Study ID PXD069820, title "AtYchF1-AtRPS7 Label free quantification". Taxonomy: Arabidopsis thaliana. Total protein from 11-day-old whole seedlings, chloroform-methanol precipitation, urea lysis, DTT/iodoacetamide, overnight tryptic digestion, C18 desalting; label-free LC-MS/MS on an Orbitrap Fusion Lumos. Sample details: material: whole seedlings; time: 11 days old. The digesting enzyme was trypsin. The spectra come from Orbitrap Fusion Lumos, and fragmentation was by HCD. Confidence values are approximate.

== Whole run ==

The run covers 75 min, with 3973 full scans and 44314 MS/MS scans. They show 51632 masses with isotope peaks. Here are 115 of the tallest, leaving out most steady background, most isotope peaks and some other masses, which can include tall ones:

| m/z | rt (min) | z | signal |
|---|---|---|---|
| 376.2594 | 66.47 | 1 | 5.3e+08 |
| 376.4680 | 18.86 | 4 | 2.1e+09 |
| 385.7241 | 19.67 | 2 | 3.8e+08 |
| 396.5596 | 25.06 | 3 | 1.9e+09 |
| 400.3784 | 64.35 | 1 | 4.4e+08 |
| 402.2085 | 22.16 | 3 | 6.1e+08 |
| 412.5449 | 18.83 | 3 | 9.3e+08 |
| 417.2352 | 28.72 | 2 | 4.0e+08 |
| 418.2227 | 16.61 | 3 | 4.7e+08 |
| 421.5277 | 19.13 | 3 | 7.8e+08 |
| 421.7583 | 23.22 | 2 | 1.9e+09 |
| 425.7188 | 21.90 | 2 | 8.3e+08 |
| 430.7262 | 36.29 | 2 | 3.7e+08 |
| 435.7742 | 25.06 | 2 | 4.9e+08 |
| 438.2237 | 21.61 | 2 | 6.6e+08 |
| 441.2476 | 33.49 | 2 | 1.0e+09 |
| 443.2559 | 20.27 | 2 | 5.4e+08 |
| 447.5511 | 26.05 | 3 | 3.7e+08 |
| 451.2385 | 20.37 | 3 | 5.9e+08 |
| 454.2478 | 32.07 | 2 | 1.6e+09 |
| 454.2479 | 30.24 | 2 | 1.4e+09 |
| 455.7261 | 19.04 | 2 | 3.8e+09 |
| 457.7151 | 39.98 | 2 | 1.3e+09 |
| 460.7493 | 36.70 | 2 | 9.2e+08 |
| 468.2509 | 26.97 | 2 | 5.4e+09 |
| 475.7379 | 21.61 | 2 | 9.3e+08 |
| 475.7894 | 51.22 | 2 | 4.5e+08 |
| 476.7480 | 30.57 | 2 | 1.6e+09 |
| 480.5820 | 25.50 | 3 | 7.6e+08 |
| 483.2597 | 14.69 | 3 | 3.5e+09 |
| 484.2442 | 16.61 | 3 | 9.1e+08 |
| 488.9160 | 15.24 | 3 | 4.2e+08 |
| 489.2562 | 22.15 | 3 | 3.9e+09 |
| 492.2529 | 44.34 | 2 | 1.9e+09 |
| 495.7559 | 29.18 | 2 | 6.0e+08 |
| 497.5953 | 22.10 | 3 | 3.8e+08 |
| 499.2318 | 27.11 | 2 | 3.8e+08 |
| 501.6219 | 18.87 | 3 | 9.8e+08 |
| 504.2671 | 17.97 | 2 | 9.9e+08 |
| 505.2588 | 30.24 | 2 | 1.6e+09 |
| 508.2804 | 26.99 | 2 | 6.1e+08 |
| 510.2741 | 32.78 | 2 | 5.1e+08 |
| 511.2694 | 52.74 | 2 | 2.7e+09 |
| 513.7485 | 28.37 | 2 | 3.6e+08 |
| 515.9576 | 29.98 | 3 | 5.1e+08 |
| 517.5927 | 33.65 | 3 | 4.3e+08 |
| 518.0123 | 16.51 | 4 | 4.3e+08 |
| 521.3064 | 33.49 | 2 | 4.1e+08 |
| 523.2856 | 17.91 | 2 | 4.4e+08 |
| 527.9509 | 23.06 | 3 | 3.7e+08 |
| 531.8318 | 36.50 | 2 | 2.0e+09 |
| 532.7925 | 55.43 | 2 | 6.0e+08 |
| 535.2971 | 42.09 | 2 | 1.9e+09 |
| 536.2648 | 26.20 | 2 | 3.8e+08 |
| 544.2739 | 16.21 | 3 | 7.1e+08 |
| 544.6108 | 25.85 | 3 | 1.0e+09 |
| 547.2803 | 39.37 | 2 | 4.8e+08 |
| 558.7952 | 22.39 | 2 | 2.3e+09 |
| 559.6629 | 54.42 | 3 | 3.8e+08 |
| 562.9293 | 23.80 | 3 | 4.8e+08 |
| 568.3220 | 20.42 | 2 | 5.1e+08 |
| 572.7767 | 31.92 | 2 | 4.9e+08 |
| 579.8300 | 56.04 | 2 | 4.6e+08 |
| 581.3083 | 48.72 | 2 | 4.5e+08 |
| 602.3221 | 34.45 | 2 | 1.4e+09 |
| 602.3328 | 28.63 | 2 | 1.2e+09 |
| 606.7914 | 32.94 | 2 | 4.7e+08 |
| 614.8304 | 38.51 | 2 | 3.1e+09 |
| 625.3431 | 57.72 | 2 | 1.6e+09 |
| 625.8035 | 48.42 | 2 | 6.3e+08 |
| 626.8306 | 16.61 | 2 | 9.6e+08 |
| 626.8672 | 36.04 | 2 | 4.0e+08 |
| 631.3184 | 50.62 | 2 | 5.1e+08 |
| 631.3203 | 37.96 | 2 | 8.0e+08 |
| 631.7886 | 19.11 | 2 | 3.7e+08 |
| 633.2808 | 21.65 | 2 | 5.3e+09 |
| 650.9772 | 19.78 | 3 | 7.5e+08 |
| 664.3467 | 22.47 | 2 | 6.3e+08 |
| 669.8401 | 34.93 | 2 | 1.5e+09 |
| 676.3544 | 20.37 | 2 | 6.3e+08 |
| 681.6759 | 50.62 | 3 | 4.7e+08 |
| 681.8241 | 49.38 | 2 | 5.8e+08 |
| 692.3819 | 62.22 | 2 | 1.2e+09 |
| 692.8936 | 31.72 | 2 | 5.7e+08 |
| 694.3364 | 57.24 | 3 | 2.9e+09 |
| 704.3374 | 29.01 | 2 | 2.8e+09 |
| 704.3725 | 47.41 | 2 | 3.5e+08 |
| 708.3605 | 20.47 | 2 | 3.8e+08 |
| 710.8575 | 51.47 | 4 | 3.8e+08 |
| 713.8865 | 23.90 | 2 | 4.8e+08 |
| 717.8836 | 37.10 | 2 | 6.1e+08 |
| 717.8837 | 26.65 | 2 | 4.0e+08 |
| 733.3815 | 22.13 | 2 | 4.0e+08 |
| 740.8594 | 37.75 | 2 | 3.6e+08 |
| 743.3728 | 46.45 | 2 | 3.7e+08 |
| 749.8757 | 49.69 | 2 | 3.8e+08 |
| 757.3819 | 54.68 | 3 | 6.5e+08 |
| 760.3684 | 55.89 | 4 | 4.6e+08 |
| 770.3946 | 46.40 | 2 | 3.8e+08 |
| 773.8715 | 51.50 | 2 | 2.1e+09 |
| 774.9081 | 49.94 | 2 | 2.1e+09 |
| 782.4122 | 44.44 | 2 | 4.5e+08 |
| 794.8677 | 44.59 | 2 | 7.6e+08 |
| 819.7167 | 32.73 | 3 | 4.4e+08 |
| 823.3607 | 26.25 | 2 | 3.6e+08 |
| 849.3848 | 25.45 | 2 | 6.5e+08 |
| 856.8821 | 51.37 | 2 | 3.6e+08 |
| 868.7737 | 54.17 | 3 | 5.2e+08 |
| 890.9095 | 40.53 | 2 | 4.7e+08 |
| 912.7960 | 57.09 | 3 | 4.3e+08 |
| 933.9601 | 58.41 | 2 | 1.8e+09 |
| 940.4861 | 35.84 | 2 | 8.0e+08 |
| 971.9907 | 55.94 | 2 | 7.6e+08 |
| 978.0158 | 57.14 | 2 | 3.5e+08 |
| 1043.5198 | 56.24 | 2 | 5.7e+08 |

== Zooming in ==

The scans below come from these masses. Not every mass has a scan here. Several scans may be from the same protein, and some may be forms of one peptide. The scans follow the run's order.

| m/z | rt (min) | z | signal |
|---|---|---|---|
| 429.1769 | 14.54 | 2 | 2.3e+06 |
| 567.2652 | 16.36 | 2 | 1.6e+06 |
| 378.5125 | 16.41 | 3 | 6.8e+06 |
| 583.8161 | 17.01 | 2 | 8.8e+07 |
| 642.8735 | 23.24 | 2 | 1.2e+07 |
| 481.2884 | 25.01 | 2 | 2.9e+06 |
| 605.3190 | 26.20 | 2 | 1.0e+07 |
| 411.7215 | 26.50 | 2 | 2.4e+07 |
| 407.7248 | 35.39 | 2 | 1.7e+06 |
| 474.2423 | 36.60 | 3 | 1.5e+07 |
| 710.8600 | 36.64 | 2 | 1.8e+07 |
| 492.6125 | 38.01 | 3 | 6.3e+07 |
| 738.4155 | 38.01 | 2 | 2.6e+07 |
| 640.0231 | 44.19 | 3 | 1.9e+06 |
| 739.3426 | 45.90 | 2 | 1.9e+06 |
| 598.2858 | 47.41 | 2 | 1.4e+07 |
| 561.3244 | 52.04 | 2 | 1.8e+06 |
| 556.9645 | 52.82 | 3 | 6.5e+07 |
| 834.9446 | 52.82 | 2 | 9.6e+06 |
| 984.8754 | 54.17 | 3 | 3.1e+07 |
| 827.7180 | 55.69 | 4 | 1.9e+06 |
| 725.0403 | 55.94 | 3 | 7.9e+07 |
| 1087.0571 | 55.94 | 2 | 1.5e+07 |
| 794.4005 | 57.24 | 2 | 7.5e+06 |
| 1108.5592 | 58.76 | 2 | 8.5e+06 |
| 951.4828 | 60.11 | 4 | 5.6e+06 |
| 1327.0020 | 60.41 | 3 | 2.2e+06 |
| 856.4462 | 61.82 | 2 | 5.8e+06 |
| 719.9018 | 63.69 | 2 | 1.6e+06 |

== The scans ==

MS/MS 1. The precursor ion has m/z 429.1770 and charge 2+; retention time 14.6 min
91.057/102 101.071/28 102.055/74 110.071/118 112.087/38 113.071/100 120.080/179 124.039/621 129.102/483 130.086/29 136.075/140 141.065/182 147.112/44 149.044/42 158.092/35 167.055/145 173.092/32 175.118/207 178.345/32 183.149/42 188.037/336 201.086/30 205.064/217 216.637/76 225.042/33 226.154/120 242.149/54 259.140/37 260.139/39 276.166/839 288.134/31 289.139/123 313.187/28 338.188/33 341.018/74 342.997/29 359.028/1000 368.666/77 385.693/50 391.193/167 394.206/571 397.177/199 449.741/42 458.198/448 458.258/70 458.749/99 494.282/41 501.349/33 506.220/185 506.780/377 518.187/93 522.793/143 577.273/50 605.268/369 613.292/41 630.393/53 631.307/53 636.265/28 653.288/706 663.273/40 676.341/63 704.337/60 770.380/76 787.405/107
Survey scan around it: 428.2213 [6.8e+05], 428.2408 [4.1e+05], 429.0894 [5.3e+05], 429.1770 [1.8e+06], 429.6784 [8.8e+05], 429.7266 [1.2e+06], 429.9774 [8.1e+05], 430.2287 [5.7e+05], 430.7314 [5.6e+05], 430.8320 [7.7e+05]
Assignments: y1 +R = 175.118 | y2 +T = 276.166 | y3 +D = 391.193 | y4 +D = 506.220 | y5 +F = 653.288 | b2 +GM[Oxidation] = 205.064 | y1-17 = 158.092 | y2-17 = 259.140 | y5-17 = 636.265 | b2-64 = 141.065 | b3-64 = 288.134 | b5-64 = 518.187 | p-64^2+ = 397.177 | immonium R-17 = 112.087 | immonium F = 120.080
Peptide candidates:
1. GM[Oxidation]FDDTR [99%]
Source protein: Uncharacterized protein At4g15545 (At4g15545, Q93W28)
Probably mixed in: GREDFVPKPEETRR, charge 4, m/z 429.73; its peaks: b4 = 458.198 | b5 = 605.268 | b6 = 704.337 | y6 = 787.405

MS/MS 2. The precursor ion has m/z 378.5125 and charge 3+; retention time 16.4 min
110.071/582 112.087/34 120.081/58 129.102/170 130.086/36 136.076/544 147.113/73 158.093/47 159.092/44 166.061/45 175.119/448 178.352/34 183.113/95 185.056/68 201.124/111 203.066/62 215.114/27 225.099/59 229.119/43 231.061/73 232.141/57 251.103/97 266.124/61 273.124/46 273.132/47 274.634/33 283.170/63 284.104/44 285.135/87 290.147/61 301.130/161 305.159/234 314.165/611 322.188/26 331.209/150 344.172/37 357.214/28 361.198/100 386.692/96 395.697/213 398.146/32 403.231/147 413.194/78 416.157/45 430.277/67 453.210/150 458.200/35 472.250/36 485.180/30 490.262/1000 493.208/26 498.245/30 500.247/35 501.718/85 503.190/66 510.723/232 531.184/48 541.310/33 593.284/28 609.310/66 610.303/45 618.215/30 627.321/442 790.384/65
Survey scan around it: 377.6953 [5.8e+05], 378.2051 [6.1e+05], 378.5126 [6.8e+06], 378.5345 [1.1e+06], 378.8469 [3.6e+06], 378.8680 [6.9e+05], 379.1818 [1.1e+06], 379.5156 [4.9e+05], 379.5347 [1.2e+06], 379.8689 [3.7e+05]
Assignments: y1 +R = 175.119 | y2 +D = 290.147 | y3 +L = 403.231 | y4 +S = 490.262 | y5 +H = 627.321 | y5^2+ = 314.165 | y6 +Y = 790.384 | y6^2+ = 395.697 | y7^2+ +D = 453.210 | y8^2+ +D = 510.723 | b2 +LD = 229.119 | y1-17 = 158.093 | y4-18 = 472.250 | y5-18 = 609.310 | y5-18^2+ = 305.159 | y6-18^2+ = 386.692 | y8-18^2+ = 501.718 | a2 = 201.124 | internal DD-28 = 203.066 | internal HS = 225.099 | internal DD = 231.061 | internal YH = 301.130 | internal DYH = 416.157 | internal DYHS = 503.190 | internal DDYH = 531.184 | immonium H = 110.071 | immonium R-17 = 112.087 | immonium Y = 136.076
Peptide candidates:
1. LDDYHSLDR [99%]
Source protein: Phosphoribulokinase, chloroplastic (At1g32060, P25697)

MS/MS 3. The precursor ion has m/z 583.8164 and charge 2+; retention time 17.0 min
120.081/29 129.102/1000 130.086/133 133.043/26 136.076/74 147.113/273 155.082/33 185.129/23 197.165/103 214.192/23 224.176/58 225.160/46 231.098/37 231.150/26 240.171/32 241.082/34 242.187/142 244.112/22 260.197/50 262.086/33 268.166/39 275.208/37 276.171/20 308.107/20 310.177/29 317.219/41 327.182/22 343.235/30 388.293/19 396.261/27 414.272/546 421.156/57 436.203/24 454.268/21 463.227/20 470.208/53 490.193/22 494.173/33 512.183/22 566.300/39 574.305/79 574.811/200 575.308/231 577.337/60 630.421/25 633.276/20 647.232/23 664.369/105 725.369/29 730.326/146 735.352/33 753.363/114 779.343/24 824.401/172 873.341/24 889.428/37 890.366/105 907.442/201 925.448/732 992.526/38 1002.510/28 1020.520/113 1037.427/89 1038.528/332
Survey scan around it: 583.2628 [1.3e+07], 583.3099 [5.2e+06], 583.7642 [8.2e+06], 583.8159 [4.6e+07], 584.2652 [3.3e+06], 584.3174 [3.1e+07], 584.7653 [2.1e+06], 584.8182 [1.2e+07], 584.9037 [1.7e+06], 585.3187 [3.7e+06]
Assignments: y1 +K = 147.113 | y2 +I = 260.197 | y3 +G = 317.219 | y4 +P = 414.272 | y5 +Y = 577.337 | y6 +S = 664.369 | y7 +C[Carbamidomethyl] = 824.401 | y8 +T = 925.448 | y8^2+ = 463.227 | y9 +L = 1038.528 | b2 +KL = 242.187 | b3 +T = 343.235 | b6 +C[Carbamidomethyl]SY = 753.363 | b8 +PG = 907.442 | b9 +I = 1020.520 | y1-18 = 129.102 | y1-17 = 130.086 | y4-18 = 396.261 | b2-18 = 224.176 | b2-17 = 225.160 | b6-18 = 735.352 | b8-18 = 889.428 | b9-18 = 1002.510 | a2 = 214.192 | a6 = 725.369 | a9 = 992.526 | p-18^2+ = 574.811 | p-17^2+ = 575.308 | internal PG = 155.082 | internal TC[Carbamidomethyl] = 262.086 | internal PGI = 268.166 | internal TC[Carbamidomethyl]SY = 512.183 | immonium C(cam) = 133.043 | immonium Y = 136.076
Peptide candidates:
1. KLTC[Carbamidomethyl]SYPGIK [99%]
Source protein: Phosphoribulokinase, chloroplastic (At1g32060, P25697)
Probably mixed in: KFC[Carbamidomethyl]PYC[Carbamidomethyl]YK, charge 2, m/z 583.26; its peaks: b2 = 276.171 | y2 = 310.177 | b3 = 436.203 | y3 = 470.208 | y4 = 633.276 | y5 = 730.326 | y7 = 1037.427

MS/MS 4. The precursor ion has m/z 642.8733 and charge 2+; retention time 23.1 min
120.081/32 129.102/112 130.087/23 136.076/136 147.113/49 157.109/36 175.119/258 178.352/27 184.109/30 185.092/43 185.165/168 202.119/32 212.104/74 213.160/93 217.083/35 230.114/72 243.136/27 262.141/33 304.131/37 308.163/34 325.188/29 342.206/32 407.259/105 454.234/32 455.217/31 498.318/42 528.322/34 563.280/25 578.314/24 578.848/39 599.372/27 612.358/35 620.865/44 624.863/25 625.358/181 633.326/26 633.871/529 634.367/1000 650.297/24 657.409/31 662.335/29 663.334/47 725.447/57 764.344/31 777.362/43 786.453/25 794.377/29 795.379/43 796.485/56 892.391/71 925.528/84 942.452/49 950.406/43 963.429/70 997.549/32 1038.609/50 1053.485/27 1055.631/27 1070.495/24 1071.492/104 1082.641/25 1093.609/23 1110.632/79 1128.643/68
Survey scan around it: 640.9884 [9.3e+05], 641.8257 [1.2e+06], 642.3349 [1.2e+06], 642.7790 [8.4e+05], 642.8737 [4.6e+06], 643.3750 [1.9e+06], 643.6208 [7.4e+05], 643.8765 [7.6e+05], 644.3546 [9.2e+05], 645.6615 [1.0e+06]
Assignments: y1 +R = 175.119 | y6 = 657.409 | y7 +E = 786.453 | y10 +QTI = 1128.643 | b9 = 997.549 | b10 +L = 1110.632 | y1-18 = 157.109 | b10-17 = 1093.609 | a10 = 1082.641 | p-18^2+ = 633.871 | p-17^2+ = 634.367 | internal QT-28 = 202.119 | internal QT-18 = 212.104 | internal QT = 230.114 | internal IE = 243.136
Peptide candidates:
1. RQTIEANLALR [98%]
Source protein: ATP synthase epsilon chain, chloroplastic (atpE, P09468)

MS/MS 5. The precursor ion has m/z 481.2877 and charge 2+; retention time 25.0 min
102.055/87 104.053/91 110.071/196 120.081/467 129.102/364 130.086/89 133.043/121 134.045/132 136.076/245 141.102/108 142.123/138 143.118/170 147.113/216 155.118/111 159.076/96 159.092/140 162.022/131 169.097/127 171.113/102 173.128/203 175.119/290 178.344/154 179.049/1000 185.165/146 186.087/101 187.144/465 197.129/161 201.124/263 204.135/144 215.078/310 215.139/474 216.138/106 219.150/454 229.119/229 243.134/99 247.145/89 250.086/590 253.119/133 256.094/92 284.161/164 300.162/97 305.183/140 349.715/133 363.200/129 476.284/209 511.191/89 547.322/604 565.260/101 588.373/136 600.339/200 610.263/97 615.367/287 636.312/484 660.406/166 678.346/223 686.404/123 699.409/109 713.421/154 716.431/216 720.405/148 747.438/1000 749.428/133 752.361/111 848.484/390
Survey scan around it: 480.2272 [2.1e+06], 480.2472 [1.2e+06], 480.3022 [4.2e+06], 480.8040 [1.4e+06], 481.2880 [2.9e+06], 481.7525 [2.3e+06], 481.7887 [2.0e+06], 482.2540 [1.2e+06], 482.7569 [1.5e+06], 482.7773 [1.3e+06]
Assignments: y1 +R = 175.119 | y3 +ST = 363.200 | y4 +L = 476.284 | y5 +A = 547.322 | y6 +I = 660.406 | y7 +S = 747.438 | y8 +T = 848.484 | b2 +IT = 215.139 | b7 = 686.404 | b2-18 = 197.129 | b3-18 = 284.161 | a2 = 187.144
Peptide candidates:
1. ITSIALSTR [99%]
Source protein: Uncharacterized protein At4g15545 (At4g15545, Q93W28)

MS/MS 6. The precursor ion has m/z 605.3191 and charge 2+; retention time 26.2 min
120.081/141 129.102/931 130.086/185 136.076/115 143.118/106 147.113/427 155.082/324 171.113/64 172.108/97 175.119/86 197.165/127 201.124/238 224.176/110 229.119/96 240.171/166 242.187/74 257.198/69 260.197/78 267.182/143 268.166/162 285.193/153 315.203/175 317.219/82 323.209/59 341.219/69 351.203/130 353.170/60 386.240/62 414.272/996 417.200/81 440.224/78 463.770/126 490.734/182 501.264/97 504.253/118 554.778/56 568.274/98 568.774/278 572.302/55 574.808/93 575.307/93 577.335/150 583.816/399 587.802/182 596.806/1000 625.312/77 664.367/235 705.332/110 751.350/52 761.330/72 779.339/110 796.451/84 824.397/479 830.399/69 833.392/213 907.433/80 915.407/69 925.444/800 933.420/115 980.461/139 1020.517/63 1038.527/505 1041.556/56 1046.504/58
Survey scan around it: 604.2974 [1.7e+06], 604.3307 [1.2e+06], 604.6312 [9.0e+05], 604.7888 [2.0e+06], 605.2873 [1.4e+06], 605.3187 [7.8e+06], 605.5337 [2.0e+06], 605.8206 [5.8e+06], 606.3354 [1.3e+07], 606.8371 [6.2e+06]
Compared with scan 3, the neutral mass is about 43.01 Da heavier. Shared peaks include that scan's y2, y3, y4, y5, y6, y7, y8 and y9. Shifted by that mass: that scan's b2 to 285.193, b3 to 386.240.
Assignments: y1 +K = 147.113 | y2 +I = 260.197 | y3 +G = 317.219 | y4 +P = 414.272 | y5 +Y = 577.335 | y6 +S = 664.367 | y7 +C[Carbamidomethyl] = 824.397 | y8 +T = 925.444 | y9 +L = 1038.527 | b1 +[Carbamyl]-K = 172.108 | b2 +L = 285.193 | b3 +T = 386.240 | y1-18 = 129.102 | y1-17 = 130.086 | y2-18 = 242.187 | y8-18 = 907.433 | y9-18 = 1020.517 | b2-18 = 267.182 | b2-17 = 268.166 | b6-17 = 779.339 | b8-17 = 933.420 | b9-17 = 1046.504 | a2 = 257.198 | p-17^2+ = 596.806 | internal GI-28 = 143.118 | internal PG = 155.082 | internal GI = 171.113 | immonium Y = 136.076
Peptide candidates:
1. [Carbamyl]-KLTC[Carbamidomethyl]SYPGIK [90%]
Source protein: Phosphoribulokinase, chloroplastic (At1g32060, P25697)

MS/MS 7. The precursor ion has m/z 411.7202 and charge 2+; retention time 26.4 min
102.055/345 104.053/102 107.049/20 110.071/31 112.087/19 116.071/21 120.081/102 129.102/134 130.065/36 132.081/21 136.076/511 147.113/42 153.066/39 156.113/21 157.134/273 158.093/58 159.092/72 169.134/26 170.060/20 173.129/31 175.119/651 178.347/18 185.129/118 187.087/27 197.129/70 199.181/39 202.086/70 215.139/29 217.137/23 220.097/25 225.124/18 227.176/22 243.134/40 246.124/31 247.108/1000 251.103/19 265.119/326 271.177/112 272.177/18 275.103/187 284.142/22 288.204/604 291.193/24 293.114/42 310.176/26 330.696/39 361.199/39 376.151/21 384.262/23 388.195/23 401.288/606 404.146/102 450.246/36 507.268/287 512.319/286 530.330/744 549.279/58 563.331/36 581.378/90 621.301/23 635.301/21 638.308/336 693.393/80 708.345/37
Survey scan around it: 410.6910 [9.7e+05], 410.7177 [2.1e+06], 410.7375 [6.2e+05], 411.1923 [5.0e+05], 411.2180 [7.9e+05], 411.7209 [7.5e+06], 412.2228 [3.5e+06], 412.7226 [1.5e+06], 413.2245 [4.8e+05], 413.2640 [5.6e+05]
Assignments: y1 +R = 175.119 | y4 +GFA = 450.246 | y5 +G = 507.268 | y6 +M = 638.308 | b2 +AL = 185.129 | y1-17 = 158.093 | a2 = 157.134 | immonium M = 104.053 | immonium R-17 = 112.087 | immonium F = 120.081
Peptide candidates:
1. ALMGGFAR [95%]
Source protein: ATP synthase epsilon chain, chloroplastic (atpE, P09468)

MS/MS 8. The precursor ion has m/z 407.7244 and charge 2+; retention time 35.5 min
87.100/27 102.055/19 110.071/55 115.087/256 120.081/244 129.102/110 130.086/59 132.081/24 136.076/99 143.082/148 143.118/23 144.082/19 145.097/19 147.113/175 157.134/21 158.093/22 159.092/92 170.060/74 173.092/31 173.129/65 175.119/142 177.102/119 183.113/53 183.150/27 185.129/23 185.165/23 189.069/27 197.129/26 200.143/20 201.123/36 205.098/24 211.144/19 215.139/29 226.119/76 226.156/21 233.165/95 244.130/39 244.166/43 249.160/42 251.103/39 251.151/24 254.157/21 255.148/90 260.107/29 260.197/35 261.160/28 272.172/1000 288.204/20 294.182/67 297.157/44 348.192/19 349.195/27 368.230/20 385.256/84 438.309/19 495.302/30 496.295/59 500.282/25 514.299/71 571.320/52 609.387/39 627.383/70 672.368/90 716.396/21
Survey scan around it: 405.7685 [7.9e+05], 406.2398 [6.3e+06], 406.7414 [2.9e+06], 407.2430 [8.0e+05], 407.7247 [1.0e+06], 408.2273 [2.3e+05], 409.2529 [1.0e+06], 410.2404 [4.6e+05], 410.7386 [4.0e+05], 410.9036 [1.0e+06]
Assignments: y1 +R = 175.119 | y2 +P = 272.172 | y4 +LD = 500.282 | y5 +A = 571.320 | y6 +T = 672.368 | b1 +[Carbamyl]-V = 143.082 | b2 +T = 244.130 | y1-17 = 158.093 | y2-17 = 255.148 | b2-18 = 226.119 | b3-18 = 297.157 | a1 = 115.087 | internal TA-28 = 145.097 | internal AL-28 = 157.134 | internal TA = 173.092 | internal AL = 185.129
Peptide candidates:
1. [Carbamyl]-VTALDPR [85%]
2. none of these [15%]
Source protein: Phosphoribulokinase, chloroplastic (At1g32060, P25697)

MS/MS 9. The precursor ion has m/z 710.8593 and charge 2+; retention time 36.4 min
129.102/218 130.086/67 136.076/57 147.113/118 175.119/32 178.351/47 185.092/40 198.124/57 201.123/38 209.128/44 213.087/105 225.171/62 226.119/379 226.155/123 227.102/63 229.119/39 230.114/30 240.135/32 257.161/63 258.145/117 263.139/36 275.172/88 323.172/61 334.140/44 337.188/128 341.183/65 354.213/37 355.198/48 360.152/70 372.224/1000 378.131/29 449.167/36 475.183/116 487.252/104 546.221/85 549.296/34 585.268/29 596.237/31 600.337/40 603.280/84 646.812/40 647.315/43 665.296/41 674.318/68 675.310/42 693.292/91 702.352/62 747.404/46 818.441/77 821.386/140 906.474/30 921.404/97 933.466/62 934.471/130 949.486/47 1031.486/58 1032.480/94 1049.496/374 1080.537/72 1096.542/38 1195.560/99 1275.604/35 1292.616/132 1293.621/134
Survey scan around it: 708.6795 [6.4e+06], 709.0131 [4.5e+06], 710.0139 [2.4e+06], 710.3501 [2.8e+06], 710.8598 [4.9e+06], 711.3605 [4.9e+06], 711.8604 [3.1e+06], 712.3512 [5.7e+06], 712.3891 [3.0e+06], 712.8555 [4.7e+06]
Assignments: y1 +K = 147.113 | y2 +Q = 275.172 | y3 +P = 372.224 | y4 +D = 487.252 | y5 +I = 600.337 | y6 +F = 747.404 | y7 +A = 818.441 | y8 +D = 933.466 | y9 +F = 1080.537 | y10 +D = 1195.560 | y11 +P = 1292.616 | y11^2+ = 646.812 | b2 +KP = 226.155 | b3 +D = 341.183 | b5 +FD = 603.280 | b6 +A = 674.318 | b7 +F = 821.386 | b8 +I = 934.471 | b9 +D = 1049.496 | y1-18 = 129.102 | y1-17 = 130.086 | y2-18 = 257.161 | y2-17 = 258.145 | y3-18 = 354.213 | y3-17 = 355.198 | b2-17 = 209.128 | b3-18 = 323.172 | b5-18 = 585.268 | b9-18 = 1031.486 | a8 = 906.474 | p-17^2+ = 702.352 | internal PD-28 = 185.092 | internal PQ-28 = 198.124 | internal ID-28 = 201.123 | internal PD = 213.087 | internal PQ = 226.119 | internal ID = 229.119 | internal FDA = 334.140 | internal DFD = 378.131 | internal DFDA = 449.167 | internal PDFD = 475.183 | internal PDFDA = 546.221 | internal PDFDAF = 693.292 | y11^2+ isotope = 647.315 | y11 isotope = 1293.621
Peptide candidates:
1. KPDFDAFIDPQK [99%]
Source protein: Phosphoribulokinase, chloroplastic (At1g32060, P25697)

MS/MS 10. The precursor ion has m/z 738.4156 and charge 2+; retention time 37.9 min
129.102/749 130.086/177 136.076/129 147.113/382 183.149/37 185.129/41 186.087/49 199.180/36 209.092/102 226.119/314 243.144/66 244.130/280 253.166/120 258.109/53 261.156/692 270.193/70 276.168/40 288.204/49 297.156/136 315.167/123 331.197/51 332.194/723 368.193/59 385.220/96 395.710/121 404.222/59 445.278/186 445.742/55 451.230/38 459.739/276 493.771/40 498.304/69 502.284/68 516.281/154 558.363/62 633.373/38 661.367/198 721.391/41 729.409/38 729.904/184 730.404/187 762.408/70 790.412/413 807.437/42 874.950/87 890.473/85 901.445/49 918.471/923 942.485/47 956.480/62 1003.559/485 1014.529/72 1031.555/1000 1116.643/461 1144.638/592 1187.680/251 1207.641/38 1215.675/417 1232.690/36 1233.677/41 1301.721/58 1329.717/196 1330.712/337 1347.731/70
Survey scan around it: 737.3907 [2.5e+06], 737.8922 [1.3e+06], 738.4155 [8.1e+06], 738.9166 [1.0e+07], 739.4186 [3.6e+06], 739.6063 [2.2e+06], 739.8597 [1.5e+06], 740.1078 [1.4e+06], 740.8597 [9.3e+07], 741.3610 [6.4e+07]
Assignments: y1 +K = 147.113 | y2 +N = 261.156 | y3 +A = 332.194 | y4 +I = 445.278 | y5 +L = 558.363 | b2 +IR = 270.193 | b3 +D = 385.220 | b4 +L = 498.304 | b5 +Y = 661.367 | b6 +E = 790.412 | b6^2+ = 395.710 | b7 +Q = 918.471 | b7^2+ = 459.739 | b8 +L = 1031.555 | b8^2+ = 516.281 | b9 +I = 1144.638 | b10 +A = 1215.675 | b11 +N = 1329.717 | y1-18 = 129.102 | y1-17 = 130.086 | y2-18 = 243.144 | y2-17 = 244.130 | y3-17 = 315.167 | b2-17 = 253.166 | b3-17 = 368.193 | b7-17 = 901.445 | b7-17^2+ = 451.230 | b8-17 = 1014.529 | a5 = 633.373 | a7 = 890.473 | a8 = 1003.559 | a9 = 1116.643 | a10 = 1187.680 | a11 = 1301.721 | p-18^2+ = 729.409 | p-17^2+ = 729.904 | internal IA = 185.129 | internal AN = 186.087 | internal EQ = 258.109 | immonium Y = 136.076 | p-17^2+ isotope = 730.404
Peptide candidates:
1. IRDLYEQLIANK [99%]
Source protein: Phosphoribulokinase, chloroplastic (At1g32060, P25697)

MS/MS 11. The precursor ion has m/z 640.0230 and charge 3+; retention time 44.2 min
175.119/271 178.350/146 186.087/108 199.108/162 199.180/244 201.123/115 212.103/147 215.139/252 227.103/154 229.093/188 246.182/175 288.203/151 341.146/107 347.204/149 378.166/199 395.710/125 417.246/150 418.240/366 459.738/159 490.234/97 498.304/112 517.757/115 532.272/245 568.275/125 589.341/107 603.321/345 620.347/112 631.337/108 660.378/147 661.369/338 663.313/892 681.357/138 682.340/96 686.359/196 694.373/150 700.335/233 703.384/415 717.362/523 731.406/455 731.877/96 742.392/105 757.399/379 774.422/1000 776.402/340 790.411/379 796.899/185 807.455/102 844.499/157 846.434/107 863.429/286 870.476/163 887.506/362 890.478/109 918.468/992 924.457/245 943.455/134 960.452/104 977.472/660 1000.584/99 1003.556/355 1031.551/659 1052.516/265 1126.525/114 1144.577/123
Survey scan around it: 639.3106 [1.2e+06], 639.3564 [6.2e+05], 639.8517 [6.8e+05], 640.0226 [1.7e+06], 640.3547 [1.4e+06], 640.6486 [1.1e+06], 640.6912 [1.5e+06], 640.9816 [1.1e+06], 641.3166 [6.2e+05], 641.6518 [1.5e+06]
Compared with scan 10, this peptide measures about 442.23 Da heavier. Recurring here: scan 10's b4, b5, b6, b6^2+, b7, b7^2+ and b8. Shifted by that mass: scan 10's y1 to 589.341 (y5 here), y2 to 703.384 (y6 here), y3 to 774.422 (y7 here), y4 to 887.506 (y8 here), y5 to 1000.584 (y9 here).
Assignments: y1 +R = 175.119 | y3 +TA = 347.204 | y4 +A = 418.240 | y5 +K[Carbamyl] = 589.341 | y6 +N = 703.384 | y7 +A = 774.422 | y8 +I = 887.506 | y9 +L = 1000.584 | b4 = 498.304 | b5 +Y = 661.369 | b6 +E = 790.411 | b6^2+ = 395.710 | b7 +Q = 918.468 | b7^2+ = 459.738 | b8 +L = 1031.551 | y6-17 = 686.359 | y7-17 = 757.399 | y8-17 = 870.476 | y11-18^2+ = 620.347 | a7 = 890.478 | a8 = 1003.556 | internal AN = 186.087
Peptide candidates:
1. IRDLYEQLIANK[Carbamyl]ATAR [90%]
Source protein: Phosphoribulokinase, chloroplastic (At1g32060, P25697)

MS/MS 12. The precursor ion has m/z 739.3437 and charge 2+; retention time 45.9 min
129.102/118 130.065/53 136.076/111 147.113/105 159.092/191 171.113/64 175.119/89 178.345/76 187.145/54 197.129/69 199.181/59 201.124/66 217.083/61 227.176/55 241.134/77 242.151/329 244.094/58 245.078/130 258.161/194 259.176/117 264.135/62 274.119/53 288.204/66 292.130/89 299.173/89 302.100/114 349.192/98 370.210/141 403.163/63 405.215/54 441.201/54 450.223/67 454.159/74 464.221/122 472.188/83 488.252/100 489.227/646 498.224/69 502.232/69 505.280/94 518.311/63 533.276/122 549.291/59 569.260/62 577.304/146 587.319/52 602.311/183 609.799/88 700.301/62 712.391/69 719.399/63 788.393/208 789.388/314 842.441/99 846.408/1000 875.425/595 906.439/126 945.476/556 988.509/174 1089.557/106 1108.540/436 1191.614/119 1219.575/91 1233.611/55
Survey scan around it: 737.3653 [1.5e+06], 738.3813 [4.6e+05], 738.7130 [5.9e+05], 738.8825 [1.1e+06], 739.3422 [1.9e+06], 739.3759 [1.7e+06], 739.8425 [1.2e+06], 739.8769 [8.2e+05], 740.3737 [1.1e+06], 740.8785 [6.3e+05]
Assignments: y1 +R = 175.119 | y4 +PC[Carbamidomethyl]G = 489.227 | y5 +I = 602.311 | y6 +W = 788.393 | y7 +S = 875.425 | y8 +I = 988.509 | y9 +T = 1089.557 | y11 +GS = 1233.611 | b2 +DE = 245.078 | b3 +G = 302.100 | a2 = 217.083 | internal TISW = 488.252 | immonium W = 159.092
Peptide candidates:
1. DEGSTISWIPC[Carbamidomethyl]GR [99%]
Source protein: Phosphoribulokinase, chloroplastic (At1g32060, P25697)

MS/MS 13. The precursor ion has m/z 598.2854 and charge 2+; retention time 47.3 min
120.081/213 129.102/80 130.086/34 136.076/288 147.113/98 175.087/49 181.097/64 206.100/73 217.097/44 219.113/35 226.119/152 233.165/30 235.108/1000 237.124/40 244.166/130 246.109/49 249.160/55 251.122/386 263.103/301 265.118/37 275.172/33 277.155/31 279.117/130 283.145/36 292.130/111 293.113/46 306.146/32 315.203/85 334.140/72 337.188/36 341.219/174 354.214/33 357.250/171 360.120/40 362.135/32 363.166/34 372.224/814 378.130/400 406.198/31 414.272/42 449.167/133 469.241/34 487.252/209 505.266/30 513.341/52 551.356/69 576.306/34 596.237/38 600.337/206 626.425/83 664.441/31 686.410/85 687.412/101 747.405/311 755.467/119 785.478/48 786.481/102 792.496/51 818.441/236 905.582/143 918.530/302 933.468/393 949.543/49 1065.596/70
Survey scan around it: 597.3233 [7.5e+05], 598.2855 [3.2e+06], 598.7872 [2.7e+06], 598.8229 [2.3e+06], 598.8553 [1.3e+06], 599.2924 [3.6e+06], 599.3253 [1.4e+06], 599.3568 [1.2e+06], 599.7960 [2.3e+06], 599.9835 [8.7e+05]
Relative to scan 9, the neutral mass is about 225.15 Da lighter. The peaks in common include scan 9's y1, y2, y3, y4, y5, y6, y7 and y8. Shifted by that mass: that scan's b5 to 378.130 (b3 here), b6 to 449.167 (b4 here), b7 to 596.237 (b5 here).
Assignments: y1 +K = 147.113 | y2 +Q = 275.172 | y3 +P = 372.224 | y4 +D = 487.252 | y5 +I = 600.337 | y6 +F = 747.405 | y7 +A = 818.441 | y8 +D = 933.468 | b2 +DF = 263.103 | b3 +D = 378.130 | b4 +A = 449.167 | b5 +F = 596.237 | y1-18 = 129.102 | y1-17 = 130.086 | y3-18 = 354.214 | y4-18 = 469.241 | b3-18 = 360.120 | a2 = 235.108 | internal AF = 219.113 | internal PQ = 226.119 | internal FDA = 334.140 | immonium F = 120.081
Peptide candidates:
1. DFDAFIDPQK [99%]
Source protein: Phosphoribulokinase, chloroplastic (At1g32060, P25697)

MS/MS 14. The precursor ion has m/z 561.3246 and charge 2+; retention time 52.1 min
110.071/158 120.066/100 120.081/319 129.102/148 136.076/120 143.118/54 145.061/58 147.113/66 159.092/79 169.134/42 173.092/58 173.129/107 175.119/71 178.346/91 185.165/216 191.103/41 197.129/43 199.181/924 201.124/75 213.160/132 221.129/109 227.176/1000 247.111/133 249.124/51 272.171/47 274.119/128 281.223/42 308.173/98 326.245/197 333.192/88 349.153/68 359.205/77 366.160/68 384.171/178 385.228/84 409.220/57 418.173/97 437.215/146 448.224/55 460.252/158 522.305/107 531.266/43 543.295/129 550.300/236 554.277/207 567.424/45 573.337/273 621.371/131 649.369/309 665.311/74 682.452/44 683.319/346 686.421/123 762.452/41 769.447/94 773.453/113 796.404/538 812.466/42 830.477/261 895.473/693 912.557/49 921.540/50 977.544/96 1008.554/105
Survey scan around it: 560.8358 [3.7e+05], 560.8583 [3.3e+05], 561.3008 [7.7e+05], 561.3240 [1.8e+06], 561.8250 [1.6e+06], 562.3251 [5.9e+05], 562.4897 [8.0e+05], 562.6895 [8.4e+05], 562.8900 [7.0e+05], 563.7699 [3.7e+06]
Assignments: y2 +PM = 247.111 | y3 +H = 384.171 | y5 +GL = 554.277 | y6 +E = 683.319 | y7 +I = 796.404 | y8 +V = 895.473 | y9 +L = 1008.554 | b2 +IL = 227.176 | b3 +V = 326.245 | y3-18 = 366.160 | y6-18 = 665.311 | a2 = 199.181 | internal LV-28 = 185.165 | internal LV = 213.160 | internal GLH = 308.173 | internal EGLH = 437.215 | immonium H = 110.071
Peptide candidates:
1. ILVIEGLHPM [99%]
Source protein: Phosphoribulokinase, chloroplastic (At1g32060, P25697)

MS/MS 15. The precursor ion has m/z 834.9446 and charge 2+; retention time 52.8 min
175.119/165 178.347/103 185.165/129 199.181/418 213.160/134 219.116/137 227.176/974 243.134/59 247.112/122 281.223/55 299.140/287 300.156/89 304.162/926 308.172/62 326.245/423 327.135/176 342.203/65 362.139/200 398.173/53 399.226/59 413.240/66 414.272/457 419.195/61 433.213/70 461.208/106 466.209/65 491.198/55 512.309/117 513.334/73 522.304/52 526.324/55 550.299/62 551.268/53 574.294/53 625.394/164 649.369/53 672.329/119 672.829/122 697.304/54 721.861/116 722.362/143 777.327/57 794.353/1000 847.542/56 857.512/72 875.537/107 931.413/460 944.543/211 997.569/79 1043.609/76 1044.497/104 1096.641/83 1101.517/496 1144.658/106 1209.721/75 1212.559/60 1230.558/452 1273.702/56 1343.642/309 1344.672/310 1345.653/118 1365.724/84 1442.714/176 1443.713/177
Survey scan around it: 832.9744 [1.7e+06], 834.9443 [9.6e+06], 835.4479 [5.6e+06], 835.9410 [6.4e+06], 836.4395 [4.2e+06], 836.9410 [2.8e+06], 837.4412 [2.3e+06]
Against scan 14, the neutral mass is about 547.24 Da heavier. The peaks in common include that scan's b2 and b3. Moved by the same mass: scan 14's y2 to 794.353 (y6 here), y3 to 931.413 (y7 here), y5 to 1101.517 (y9 here), y6 to 1230.558 (y10 here), y7 to 1343.642 (y11 here).
Assignments: y1 +R = 175.119 | y2 +E = 304.162 | y5 +MFD = 697.304 | y6 +P = 794.353 | y7 +H = 931.413 | y7^2+ = 466.209 | y8 +L = 1044.497 | y9 +G = 1101.517 | y9^2+ = 551.268 | y10 +E = 1230.558 | y11 +I = 1343.642 | y11^2+ = 672.329 | y12 +V = 1442.714 | y12^2+ = 721.861 | b2 +IL = 227.176 | b3 +V = 326.245 | b6 +IEG = 625.394 | b8 +LH = 875.537 | b12 = 1365.724 | y6-17 = 777.327 | y10-18 = 1212.559 | a2 = 199.181 | a8 = 847.542 | internal LV-28 = 185.165 | internal LV = 213.160 | internal IE = 243.134 | internal IEG = 300.156 | internal GLH = 308.172 | internal VIE = 342.203 | internal VIEG = 399.226 | internal IEGL = 413.240 | internal PMFD = 491.198 | y11^2+ isotope = 672.829 | y12^2+ isotope = 722.362 | y12 isotope = 1443.713
Peptide candidates:
1. ILVIEGLHPMFDER [99%]
Source protein: Phosphoribulokinase, chloroplastic (At1g32060, P25697)
Probably mixed in: YYAETVSALNEVLAK, charge 2, m/z 835.94; its peaks: b2 = 327.135 | b3 = 398.173 | y8 = 857.512 | y9 = 944.543 | y10 = 1043.609 | y11 = 1144.658 | y12 = 1273.702

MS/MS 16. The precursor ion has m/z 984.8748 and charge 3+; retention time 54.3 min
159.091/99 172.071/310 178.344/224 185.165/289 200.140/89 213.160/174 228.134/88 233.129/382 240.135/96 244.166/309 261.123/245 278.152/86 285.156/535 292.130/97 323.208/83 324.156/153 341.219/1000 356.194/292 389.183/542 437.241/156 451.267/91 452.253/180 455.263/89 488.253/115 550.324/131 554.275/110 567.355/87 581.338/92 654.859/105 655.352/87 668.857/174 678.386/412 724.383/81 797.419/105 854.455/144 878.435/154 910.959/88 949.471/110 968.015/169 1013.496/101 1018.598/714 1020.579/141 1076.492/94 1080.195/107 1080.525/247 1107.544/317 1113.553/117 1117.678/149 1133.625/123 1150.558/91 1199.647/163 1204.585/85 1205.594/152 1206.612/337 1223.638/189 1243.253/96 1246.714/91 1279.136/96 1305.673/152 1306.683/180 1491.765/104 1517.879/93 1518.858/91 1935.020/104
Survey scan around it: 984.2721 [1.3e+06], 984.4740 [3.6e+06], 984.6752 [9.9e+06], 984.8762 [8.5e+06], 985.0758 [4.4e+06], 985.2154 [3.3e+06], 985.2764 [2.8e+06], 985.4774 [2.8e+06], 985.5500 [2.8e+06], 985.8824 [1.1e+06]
Assignments: y2 +PK = 244.166 | y3 +P = 341.219 | y9 = 1018.598 | y10 +D = 1133.625 | y11 +L = 1246.714 | y14 +TGL = 1517.879 | b2 +NG = 172.071 | b3 +I = 285.156 | b4 +A = 356.194 | b5 +V = 455.263 | b11 = 1199.647 | b12^2+ +H = 668.857 | b15^2+ +VTG = 797.419 | b18 +LLD = 1935.020 | b18^2+ = 968.015 | y3-18 = 323.208 | y4-18 = 451.267 | y4-17 = 452.253 | internal PPE = 324.156 | internal PPEL = 437.241 | internal PIYN = 488.253 | internal PPELI = 550.324 | internal PPELIQ = 678.386 | internal PIYNHV = 724.383
Peptide candidates:
1. NGIAVEKPIYNHVTGLLDPPELIQPPK [99%]
Source protein: Phosphoribulokinase, chloroplastic (At1g32060, P25697)

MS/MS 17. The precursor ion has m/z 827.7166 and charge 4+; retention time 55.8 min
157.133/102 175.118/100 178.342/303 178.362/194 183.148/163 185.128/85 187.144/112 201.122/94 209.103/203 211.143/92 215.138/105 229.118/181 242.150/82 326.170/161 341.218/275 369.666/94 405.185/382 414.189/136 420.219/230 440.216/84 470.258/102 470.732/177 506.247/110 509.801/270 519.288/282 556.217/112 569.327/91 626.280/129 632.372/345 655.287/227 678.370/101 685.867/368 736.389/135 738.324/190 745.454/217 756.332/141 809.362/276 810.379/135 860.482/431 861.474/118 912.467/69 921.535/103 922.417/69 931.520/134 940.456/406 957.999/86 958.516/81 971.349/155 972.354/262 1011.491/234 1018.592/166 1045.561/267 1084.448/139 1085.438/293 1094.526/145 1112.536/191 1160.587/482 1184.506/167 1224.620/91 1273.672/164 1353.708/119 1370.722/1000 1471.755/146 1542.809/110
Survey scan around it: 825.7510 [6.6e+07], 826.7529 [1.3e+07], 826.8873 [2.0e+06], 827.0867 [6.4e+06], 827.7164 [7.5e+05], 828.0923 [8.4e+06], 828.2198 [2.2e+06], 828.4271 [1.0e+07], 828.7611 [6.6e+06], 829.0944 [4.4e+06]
Assignments: no assignments
Peptide candidates: no reliable match

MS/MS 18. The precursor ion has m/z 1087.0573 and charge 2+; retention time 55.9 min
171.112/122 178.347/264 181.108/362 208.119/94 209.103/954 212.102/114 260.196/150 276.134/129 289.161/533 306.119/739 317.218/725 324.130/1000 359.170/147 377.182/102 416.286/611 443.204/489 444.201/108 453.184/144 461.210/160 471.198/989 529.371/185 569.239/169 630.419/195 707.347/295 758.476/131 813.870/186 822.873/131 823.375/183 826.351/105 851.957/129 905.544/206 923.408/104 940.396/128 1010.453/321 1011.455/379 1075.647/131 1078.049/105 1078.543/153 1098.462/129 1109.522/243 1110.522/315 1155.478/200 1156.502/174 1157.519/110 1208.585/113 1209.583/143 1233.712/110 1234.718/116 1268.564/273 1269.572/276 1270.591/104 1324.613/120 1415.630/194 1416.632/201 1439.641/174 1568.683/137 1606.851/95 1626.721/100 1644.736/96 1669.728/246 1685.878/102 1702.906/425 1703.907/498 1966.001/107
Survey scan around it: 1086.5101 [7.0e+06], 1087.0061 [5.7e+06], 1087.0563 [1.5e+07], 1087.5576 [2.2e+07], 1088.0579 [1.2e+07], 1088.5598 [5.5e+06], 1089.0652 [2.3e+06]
Assignments: y2 +LK = 260.196 | y3 +G = 317.218 | y4 +V = 416.286 | y5 +I = 529.371 | y6 +T = 630.419 | y7 +Q = 758.476 | y8 +F = 905.544 | y10 +GL = 1075.647 | y12 +GT = 1233.712 | y17 = 1702.906 | y17^2+ = 851.957 | b2 +HA = 209.103 | b3 +D = 324.130 | b4 +F = 471.198 | b8 = 826.351 | b9 +N = 940.396 | b11 +GT = 1098.462 | b12 +G = 1155.478 | b13 +L = 1268.564 | b14 +F = 1415.630 | b16 +QT = 1644.736 | b16^2+ = 822.873 | y17-17 = 1685.878 | b3-18 = 306.119 | b4-18 = 453.184 | b12-18^2+ = 569.239 | b16-18 = 1626.721 | b16-18^2+ = 813.870 | a2 = 181.108 | a4 = 443.204 | p-18^2+ = 1078.049 | p-17^2+ = 1078.543 | internal FQ = 276.134 | internal FQT-18 = 359.170 | internal FQT = 377.182 | b16^2+ isotope = 823.375 | y12 isotope = 1234.718 | b13 isotope = 1269.572 | b14 isotope = 1416.632 | y17 isotope = 1703.907
Peptide candidates:
1. HADFPGSNNGTGLFQTIVGLK [99%]
Source protein: Phosphoribulokinase, chloroplastic (At1g32060, P25697)
Probably mixed in: GILGYTEDDVVSTDFVGDNR, charge 2, m/z 1086.51; its peaks: b2 = 171.112 | y2 = 289.161 | y4 = 461.210 | y6 = 707.347 | y9 = 1010.453 | y10 = 1109.522 | y11 = 1208.585

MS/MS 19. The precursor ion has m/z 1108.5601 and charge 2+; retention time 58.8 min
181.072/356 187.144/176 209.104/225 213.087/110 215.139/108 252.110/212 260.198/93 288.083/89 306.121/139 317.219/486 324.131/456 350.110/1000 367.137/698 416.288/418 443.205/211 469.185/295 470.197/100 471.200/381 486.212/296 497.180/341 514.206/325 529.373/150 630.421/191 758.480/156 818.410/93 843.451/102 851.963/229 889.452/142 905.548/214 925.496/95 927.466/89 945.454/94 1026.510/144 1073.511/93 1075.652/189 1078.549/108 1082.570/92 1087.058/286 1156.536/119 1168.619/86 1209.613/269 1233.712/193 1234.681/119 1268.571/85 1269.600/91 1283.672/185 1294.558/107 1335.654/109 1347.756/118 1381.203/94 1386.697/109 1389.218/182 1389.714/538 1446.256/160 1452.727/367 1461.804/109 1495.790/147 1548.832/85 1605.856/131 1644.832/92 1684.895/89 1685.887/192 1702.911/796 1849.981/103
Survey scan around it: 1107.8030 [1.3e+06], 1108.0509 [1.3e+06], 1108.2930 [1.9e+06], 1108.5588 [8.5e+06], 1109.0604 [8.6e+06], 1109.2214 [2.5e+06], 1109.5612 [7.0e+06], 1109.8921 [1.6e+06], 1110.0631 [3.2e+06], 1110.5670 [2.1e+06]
Relative to scan 18, the neutral mass is about 43.01 Da heavier. Shared peaks include that scan's y5, y6, y7, y8, y10, y12, y17 and y17^2+. Moved by the same mass: that scan's b2 to 252.110, b3 to 367.137, b4 to 514.206.
Assignments: y2 +LK = 260.198 | y3 +G = 317.219 | y4 +V = 416.288 | y5 +I = 529.373 | y6 +T = 630.421 | y7 +Q = 758.480 | y8 +F = 905.548 | y10 +GL = 1075.652 | y12 +GT = 1233.712 | y13 +N = 1347.756 | y14 +N = 1461.804 | y15 +S = 1548.832 | y16 +G = 1605.856 | y17 +P = 1702.911 | y17^2+ = 851.963 | y18 +F = 1849.981 | y18^2+ = 925.496 | b1 +[Carbamyl]-H = 181.072 | b2 +A = 252.110 | b3 +D = 367.137 | b4 +F = 514.206 | y17-18 = 1684.895 | y17-17 = 1685.887 | y17-17^2+ = 843.451 | b13-17 = 1294.558 | b20-18^2+ = 1026.510 | a4 = 486.212 | internal TI-28 = 187.144 | internal TI = 215.139 | internal PGSNN = 470.197
Peptide candidates:
1. [Carbamyl]-HADFPGSNNGTGLFQTIVGLK [90%]
Source protein: Phosphoribulokinase, chloroplastic (At1g32060, P25697)

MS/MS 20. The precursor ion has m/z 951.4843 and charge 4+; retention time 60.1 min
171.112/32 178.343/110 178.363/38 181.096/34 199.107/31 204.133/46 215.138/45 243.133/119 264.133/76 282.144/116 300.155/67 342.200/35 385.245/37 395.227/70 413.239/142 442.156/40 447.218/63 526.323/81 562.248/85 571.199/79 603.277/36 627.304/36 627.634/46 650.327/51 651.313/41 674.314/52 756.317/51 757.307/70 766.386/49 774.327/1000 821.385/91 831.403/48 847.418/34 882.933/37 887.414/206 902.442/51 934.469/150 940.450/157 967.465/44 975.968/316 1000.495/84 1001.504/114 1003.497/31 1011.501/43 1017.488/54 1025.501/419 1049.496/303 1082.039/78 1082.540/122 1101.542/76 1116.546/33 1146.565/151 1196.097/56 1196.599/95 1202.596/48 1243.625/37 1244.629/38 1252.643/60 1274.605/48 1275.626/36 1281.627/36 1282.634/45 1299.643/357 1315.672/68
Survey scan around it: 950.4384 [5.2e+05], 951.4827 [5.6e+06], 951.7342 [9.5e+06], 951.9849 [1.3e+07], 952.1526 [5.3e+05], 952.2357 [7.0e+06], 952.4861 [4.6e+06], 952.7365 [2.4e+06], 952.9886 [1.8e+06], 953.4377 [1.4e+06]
Relative to scan 9, this peptide measures about 2382.20 Da heavier. Recurring here: that scan's b5, b6, b7, b8 and b9.
Assignments: y2 +GK = 204.133 | y4 +NE = 447.218 | y5 +D = 562.248 | y7 +PD = 774.327 | y8 +I = 887.414 | y9 +L = 1000.495 | y10 +T = 1101.542 | y11 +T = 1202.596 | y12 +P = 1299.643 | y12^2+ = 650.327 | b5 = 603.277 | b6 +A = 674.314 | b7 +F = 821.385 | b8 +I = 934.469 | b9 +D = 1049.496 | b11 +PQ = 1274.605 | b14^2+ +KQY = 847.418 | b15^2+ +A = 882.933 | b16^2+ +D = 940.450 | b16^3+ = 627.304 | b17^2+ +A = 975.968 | b18^2+ +V = 1025.501 | b19^2+ +I = 1082.039 | b21^2+ +EV = 1196.097 | b22^2+ +L = 1252.643 | y7-18 = 756.317 | y7-17 = 757.307 | y12-18 = 1281.627 | b22-18^2+ = 1243.625 | internal AV = 171.112 | internal PT-18 = 181.096 | internal PT = 199.107 | internal TL = 215.138 | internal IE = 243.133 | internal PTT-18 = 282.144 | internal PTT = 300.155 | internal VIE = 342.200 | internal AVIE = 413.239 | internal PDDN = 442.156 | internal PTTLI = 526.323 | internal PDDNE = 571.199 | b16^3+ isotope = 627.634 | b19^2+ isotope = 1082.540 | b21^2+ isotope = 1196.599 | y12-18 isotope = 1282.634
Peptide candidates:
1. KPDFDAFIDPQKQYADAVIEVLPTTLIPDDNEGK [99%]
Source protein: Phosphoribulokinase, chloroplastic (At1g32060, P25697)

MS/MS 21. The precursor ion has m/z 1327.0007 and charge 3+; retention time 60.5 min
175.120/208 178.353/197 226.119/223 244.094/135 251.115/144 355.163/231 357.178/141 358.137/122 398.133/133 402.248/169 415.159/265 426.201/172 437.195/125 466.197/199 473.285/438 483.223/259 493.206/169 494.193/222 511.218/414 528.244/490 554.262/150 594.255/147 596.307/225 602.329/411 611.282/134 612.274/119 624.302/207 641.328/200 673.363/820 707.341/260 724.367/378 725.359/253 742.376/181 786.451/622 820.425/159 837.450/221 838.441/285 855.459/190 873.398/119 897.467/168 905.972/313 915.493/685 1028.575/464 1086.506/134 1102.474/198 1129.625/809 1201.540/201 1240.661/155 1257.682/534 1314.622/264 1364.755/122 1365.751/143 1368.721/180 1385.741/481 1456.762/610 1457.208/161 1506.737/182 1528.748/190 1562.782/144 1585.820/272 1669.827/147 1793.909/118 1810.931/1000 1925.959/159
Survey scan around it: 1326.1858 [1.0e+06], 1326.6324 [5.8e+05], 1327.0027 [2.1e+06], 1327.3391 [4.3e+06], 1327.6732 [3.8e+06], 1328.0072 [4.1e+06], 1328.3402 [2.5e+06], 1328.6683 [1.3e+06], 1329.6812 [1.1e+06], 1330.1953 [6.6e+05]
Assignments: y1 +R = 175.120 | y3 +NL = 402.248 | y4 +A = 473.285 | y5 +E = 602.329 | y6 +A = 673.363 | y7 +I = 786.451 | y8 +E = 915.493 | y9 +L = 1028.575 | y10 +T = 1129.625 | y11 +Q = 1257.682 | y12 +Q = 1385.741 | y14 +EA = 1585.820 | y16 +PQ = 1810.931 | y16^2+ = 905.972 | y17 +D = 1925.959 | y28^2+ = 1562.782 | b5 = 528.244 | b6 +I = 641.328 | b7 +T = 742.376 | b8 +I = 855.459 | y11-17 = 1240.661 | y12-17 = 1368.721 | y16-17 = 1793.909 | b5-17 = 511.218 | b6-17 = 624.302 | b7-18 = 724.367 | b8-18 = 837.450 | b8-17 = 838.441 | internal PQ = 226.119 | internal NE = 244.094 | internal PQE = 355.163 | internal NEI = 357.178 | internal NNE = 358.137 | internal GNNE = 415.159 | internal PQEA = 426.201 | internal PQEAQ = 554.262
Peptide candidates:
1. IGNNEITILVNDAEKNSDIDPQEAQQTLEIAEANLR [99%]
Source protein: ATP synthase epsilon chain, chloroplastic (atpE, P09468)

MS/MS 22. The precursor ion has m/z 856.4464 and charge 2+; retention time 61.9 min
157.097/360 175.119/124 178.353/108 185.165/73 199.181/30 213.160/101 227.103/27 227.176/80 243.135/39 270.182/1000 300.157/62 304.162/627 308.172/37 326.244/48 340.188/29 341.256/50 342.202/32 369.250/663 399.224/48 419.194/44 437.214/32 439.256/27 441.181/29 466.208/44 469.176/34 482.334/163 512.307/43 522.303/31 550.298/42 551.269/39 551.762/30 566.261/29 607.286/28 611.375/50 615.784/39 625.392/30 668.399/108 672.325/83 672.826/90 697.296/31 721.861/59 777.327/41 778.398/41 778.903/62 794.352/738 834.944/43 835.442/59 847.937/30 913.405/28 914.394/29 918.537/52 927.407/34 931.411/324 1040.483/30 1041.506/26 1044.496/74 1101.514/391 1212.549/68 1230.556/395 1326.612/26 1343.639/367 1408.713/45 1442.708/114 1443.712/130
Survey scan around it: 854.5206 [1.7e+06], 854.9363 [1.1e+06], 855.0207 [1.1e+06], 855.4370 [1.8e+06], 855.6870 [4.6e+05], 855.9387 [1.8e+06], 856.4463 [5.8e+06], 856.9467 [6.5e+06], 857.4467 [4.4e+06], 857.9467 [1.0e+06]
Compared with scan 15, the neutral mass is about 43.00 Da heavier. The peaks in common include scan 15's y8, y9, y9^2+, y10, y11, y11^2+, y12 and y12^2+. Moved by the same mass: that scan's b2 to 270.182, b3 to 369.250, b6 to 668.399, b8 to 918.537, b12 to 1408.713.
Assignments: y1 +R = 175.119 | y2 +E = 304.162 | y3 +D = 419.194 | y4 +F = 566.261 | y5 +M = 697.296 | y6 +P = 794.352 | y7 +H = 931.411 | y7^2+ = 466.208 | y8 +L = 1044.496 | y9 +G = 1101.514 | y9^2+ = 551.269 | y10 +E = 1230.556 | y10^2+ = 615.784 | y11 +I = 1343.639 | y11^2+ = 672.325 | y12 +V = 1442.708 | y12^2+ = 721.861 | y13^2+ +L = 778.398 | b1 +[Carbamyl]-I = 157.097 | b2 +L = 270.182 | b3 +V = 369.250 | b4 +I = 482.334 | b5 +E = 611.375 | b6 +G = 668.399 | b8 +LH = 918.537 | b12 = 1408.713 | y6-17 = 777.327 | y7-18 = 913.405 | y7-17 = 914.394 | y10-18 = 1212.549 | y11-17 = 1326.612 | a3 = 341.256 | p-17^2+ = 847.937 | internal LV-28 = 185.165 | internal LV = 213.160 | internal IE = 243.135 | internal IEG = 300.157 | internal GLH = 308.172 | internal LVI = 326.244 | internal VIE = 342.202 | internal VIEG = 399.224 | internal EGLH = 437.214 | y11^2+ isotope = 672.826 | y13^2+ isotope = 778.903 | y12 isotope = 1443.712
Peptide candidates:
1. [Carbamyl]-ILVIEGLHPMFDER [90%]
Source protein: Phosphoribulokinase, chloroplastic (At1g32060, P25697)

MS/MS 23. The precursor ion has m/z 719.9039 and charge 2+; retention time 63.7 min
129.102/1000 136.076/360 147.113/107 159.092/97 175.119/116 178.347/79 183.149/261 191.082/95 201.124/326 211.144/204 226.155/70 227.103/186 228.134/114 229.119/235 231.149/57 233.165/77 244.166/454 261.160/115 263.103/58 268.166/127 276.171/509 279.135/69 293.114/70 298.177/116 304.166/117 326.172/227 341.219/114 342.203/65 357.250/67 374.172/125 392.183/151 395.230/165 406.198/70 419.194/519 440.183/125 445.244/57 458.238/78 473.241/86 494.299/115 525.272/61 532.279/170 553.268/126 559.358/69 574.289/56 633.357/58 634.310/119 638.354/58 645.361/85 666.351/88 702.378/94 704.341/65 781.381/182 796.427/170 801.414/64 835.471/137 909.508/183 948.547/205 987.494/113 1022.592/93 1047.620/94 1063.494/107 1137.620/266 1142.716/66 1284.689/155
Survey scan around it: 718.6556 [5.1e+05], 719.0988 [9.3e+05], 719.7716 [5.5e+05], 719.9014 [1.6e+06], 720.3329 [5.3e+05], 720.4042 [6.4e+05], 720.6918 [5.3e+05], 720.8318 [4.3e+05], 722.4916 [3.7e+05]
Assignments: y1 +R = 175.119 | y2 +T = 276.171 | y5 +GLI = 559.358 | y7 +FE = 835.471 | y8 +I = 948.547 | y9 +V = 1047.620 | b2 +DL = 229.119 | b3 +Y = 392.183 | b3-18 = 374.172 | b4-18 = 473.241 | a2 = 201.124 | immonium Y = 136.076
Peptide candidates:
1. DLYVIFEGLITR [99%]
Source protein: Uncharacterized protein At4g15545 (At4g15545, Q93W28)

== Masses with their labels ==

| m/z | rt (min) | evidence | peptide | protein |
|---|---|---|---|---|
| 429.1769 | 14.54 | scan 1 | GM[Oxidation]FDDTR | At4g15545 |
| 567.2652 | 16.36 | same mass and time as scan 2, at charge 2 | LDDYHSLDR | At1g32060 |
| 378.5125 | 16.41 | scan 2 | LDDYHSLDR | At1g32060 |
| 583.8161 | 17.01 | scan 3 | KLTC[Carbamidomethyl]SYPGIK | At1g32060 |
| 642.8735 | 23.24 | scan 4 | RQTIEANLALR | atpE |
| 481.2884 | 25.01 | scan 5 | ITSIALSTR | At4g15545 |
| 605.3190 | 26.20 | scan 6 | [Carbamyl]-KLTC[Carbamidomethyl]SYPGIK | At1g32060 |
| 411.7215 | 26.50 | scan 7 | ALMGGFAR | atpE |
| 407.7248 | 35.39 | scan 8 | [Carbamyl]-VTALDPR | At1g32060 |
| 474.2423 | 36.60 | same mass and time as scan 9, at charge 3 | KPDFDAFIDPQK | At1g32060 |
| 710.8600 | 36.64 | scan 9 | KPDFDAFIDPQK | At1g32060 |
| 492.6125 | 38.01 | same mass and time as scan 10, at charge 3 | IRDLYEQLIANK | At1g32060 |
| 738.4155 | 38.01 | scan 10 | IRDLYEQLIANK | At1g32060 |
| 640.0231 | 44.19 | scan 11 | IRDLYEQLIANK[Carbamyl]ATAR | At1g32060 |
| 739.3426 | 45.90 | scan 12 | DEGSTISWIPC[Carbamidomethyl]GR | At1g32060 |
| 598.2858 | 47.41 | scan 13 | DFDAFIDPQK | At1g32060 |
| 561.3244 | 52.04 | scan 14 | ILVIEGLHPM | At1g32060 |
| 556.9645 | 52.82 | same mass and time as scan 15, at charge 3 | ILVIEGLHPMFDER | At1g32060 |
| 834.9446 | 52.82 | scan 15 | ILVIEGLHPMFDER | At1g32060 |
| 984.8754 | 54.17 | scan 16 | NGIAVEKPIYNHVTGLLDPPELIQPPK | At1g32060 |
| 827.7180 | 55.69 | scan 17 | no label | - |
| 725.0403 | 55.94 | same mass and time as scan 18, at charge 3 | HADFPGSNNGTGLFQTIVGLK | At1g32060 |
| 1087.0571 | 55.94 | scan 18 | HADFPGSNNGTGLFQTIVGLK | At1g32060 |
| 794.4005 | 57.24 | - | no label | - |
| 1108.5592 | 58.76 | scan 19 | [Carbamyl]-HADFPGSNNGTGLFQTIVGLK | At1g32060 |
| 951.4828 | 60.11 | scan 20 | KPDFDAFIDPQKQYADAVIEVLPTTLIPDDNEGK | At1g32060 |
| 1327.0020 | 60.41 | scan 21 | IGNNEITILVNDAEKNSDIDPQEAQQTLEIAEANLR | atpE |
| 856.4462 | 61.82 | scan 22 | [Carbamyl]-ILVIEGLHPMFDER | At1g32060 |
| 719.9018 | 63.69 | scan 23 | DLYVIFEGLITR | At4g15545 |

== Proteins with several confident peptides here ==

- Scans 1, 5 and 23: 3 peptides of Uncharacterized protein At4g15545 (At4g15545, Q93W28). These scans cover residues 46-54, 248-254 and 323-334 of its 337 residues.
- Scans 2, 3, 6, 8, 9, 10, 11, 12, 13, 14, 15, 16, 18, 19, 20 and 22: 13 peptides of Phosphoribulokinase, chloroplastic (At1g32060, P25697). These scans cover residues 101-109, 117-123, 139-179, 224-257, 279-301 and 354-390 of its 395 residues.
- Scans 4, 7 and 21: 3 peptides of ATP synthase epsilon chain, chloroplastic (atpE, P09468). These scans cover residues 61-104 and 110-120 of its 132 residues.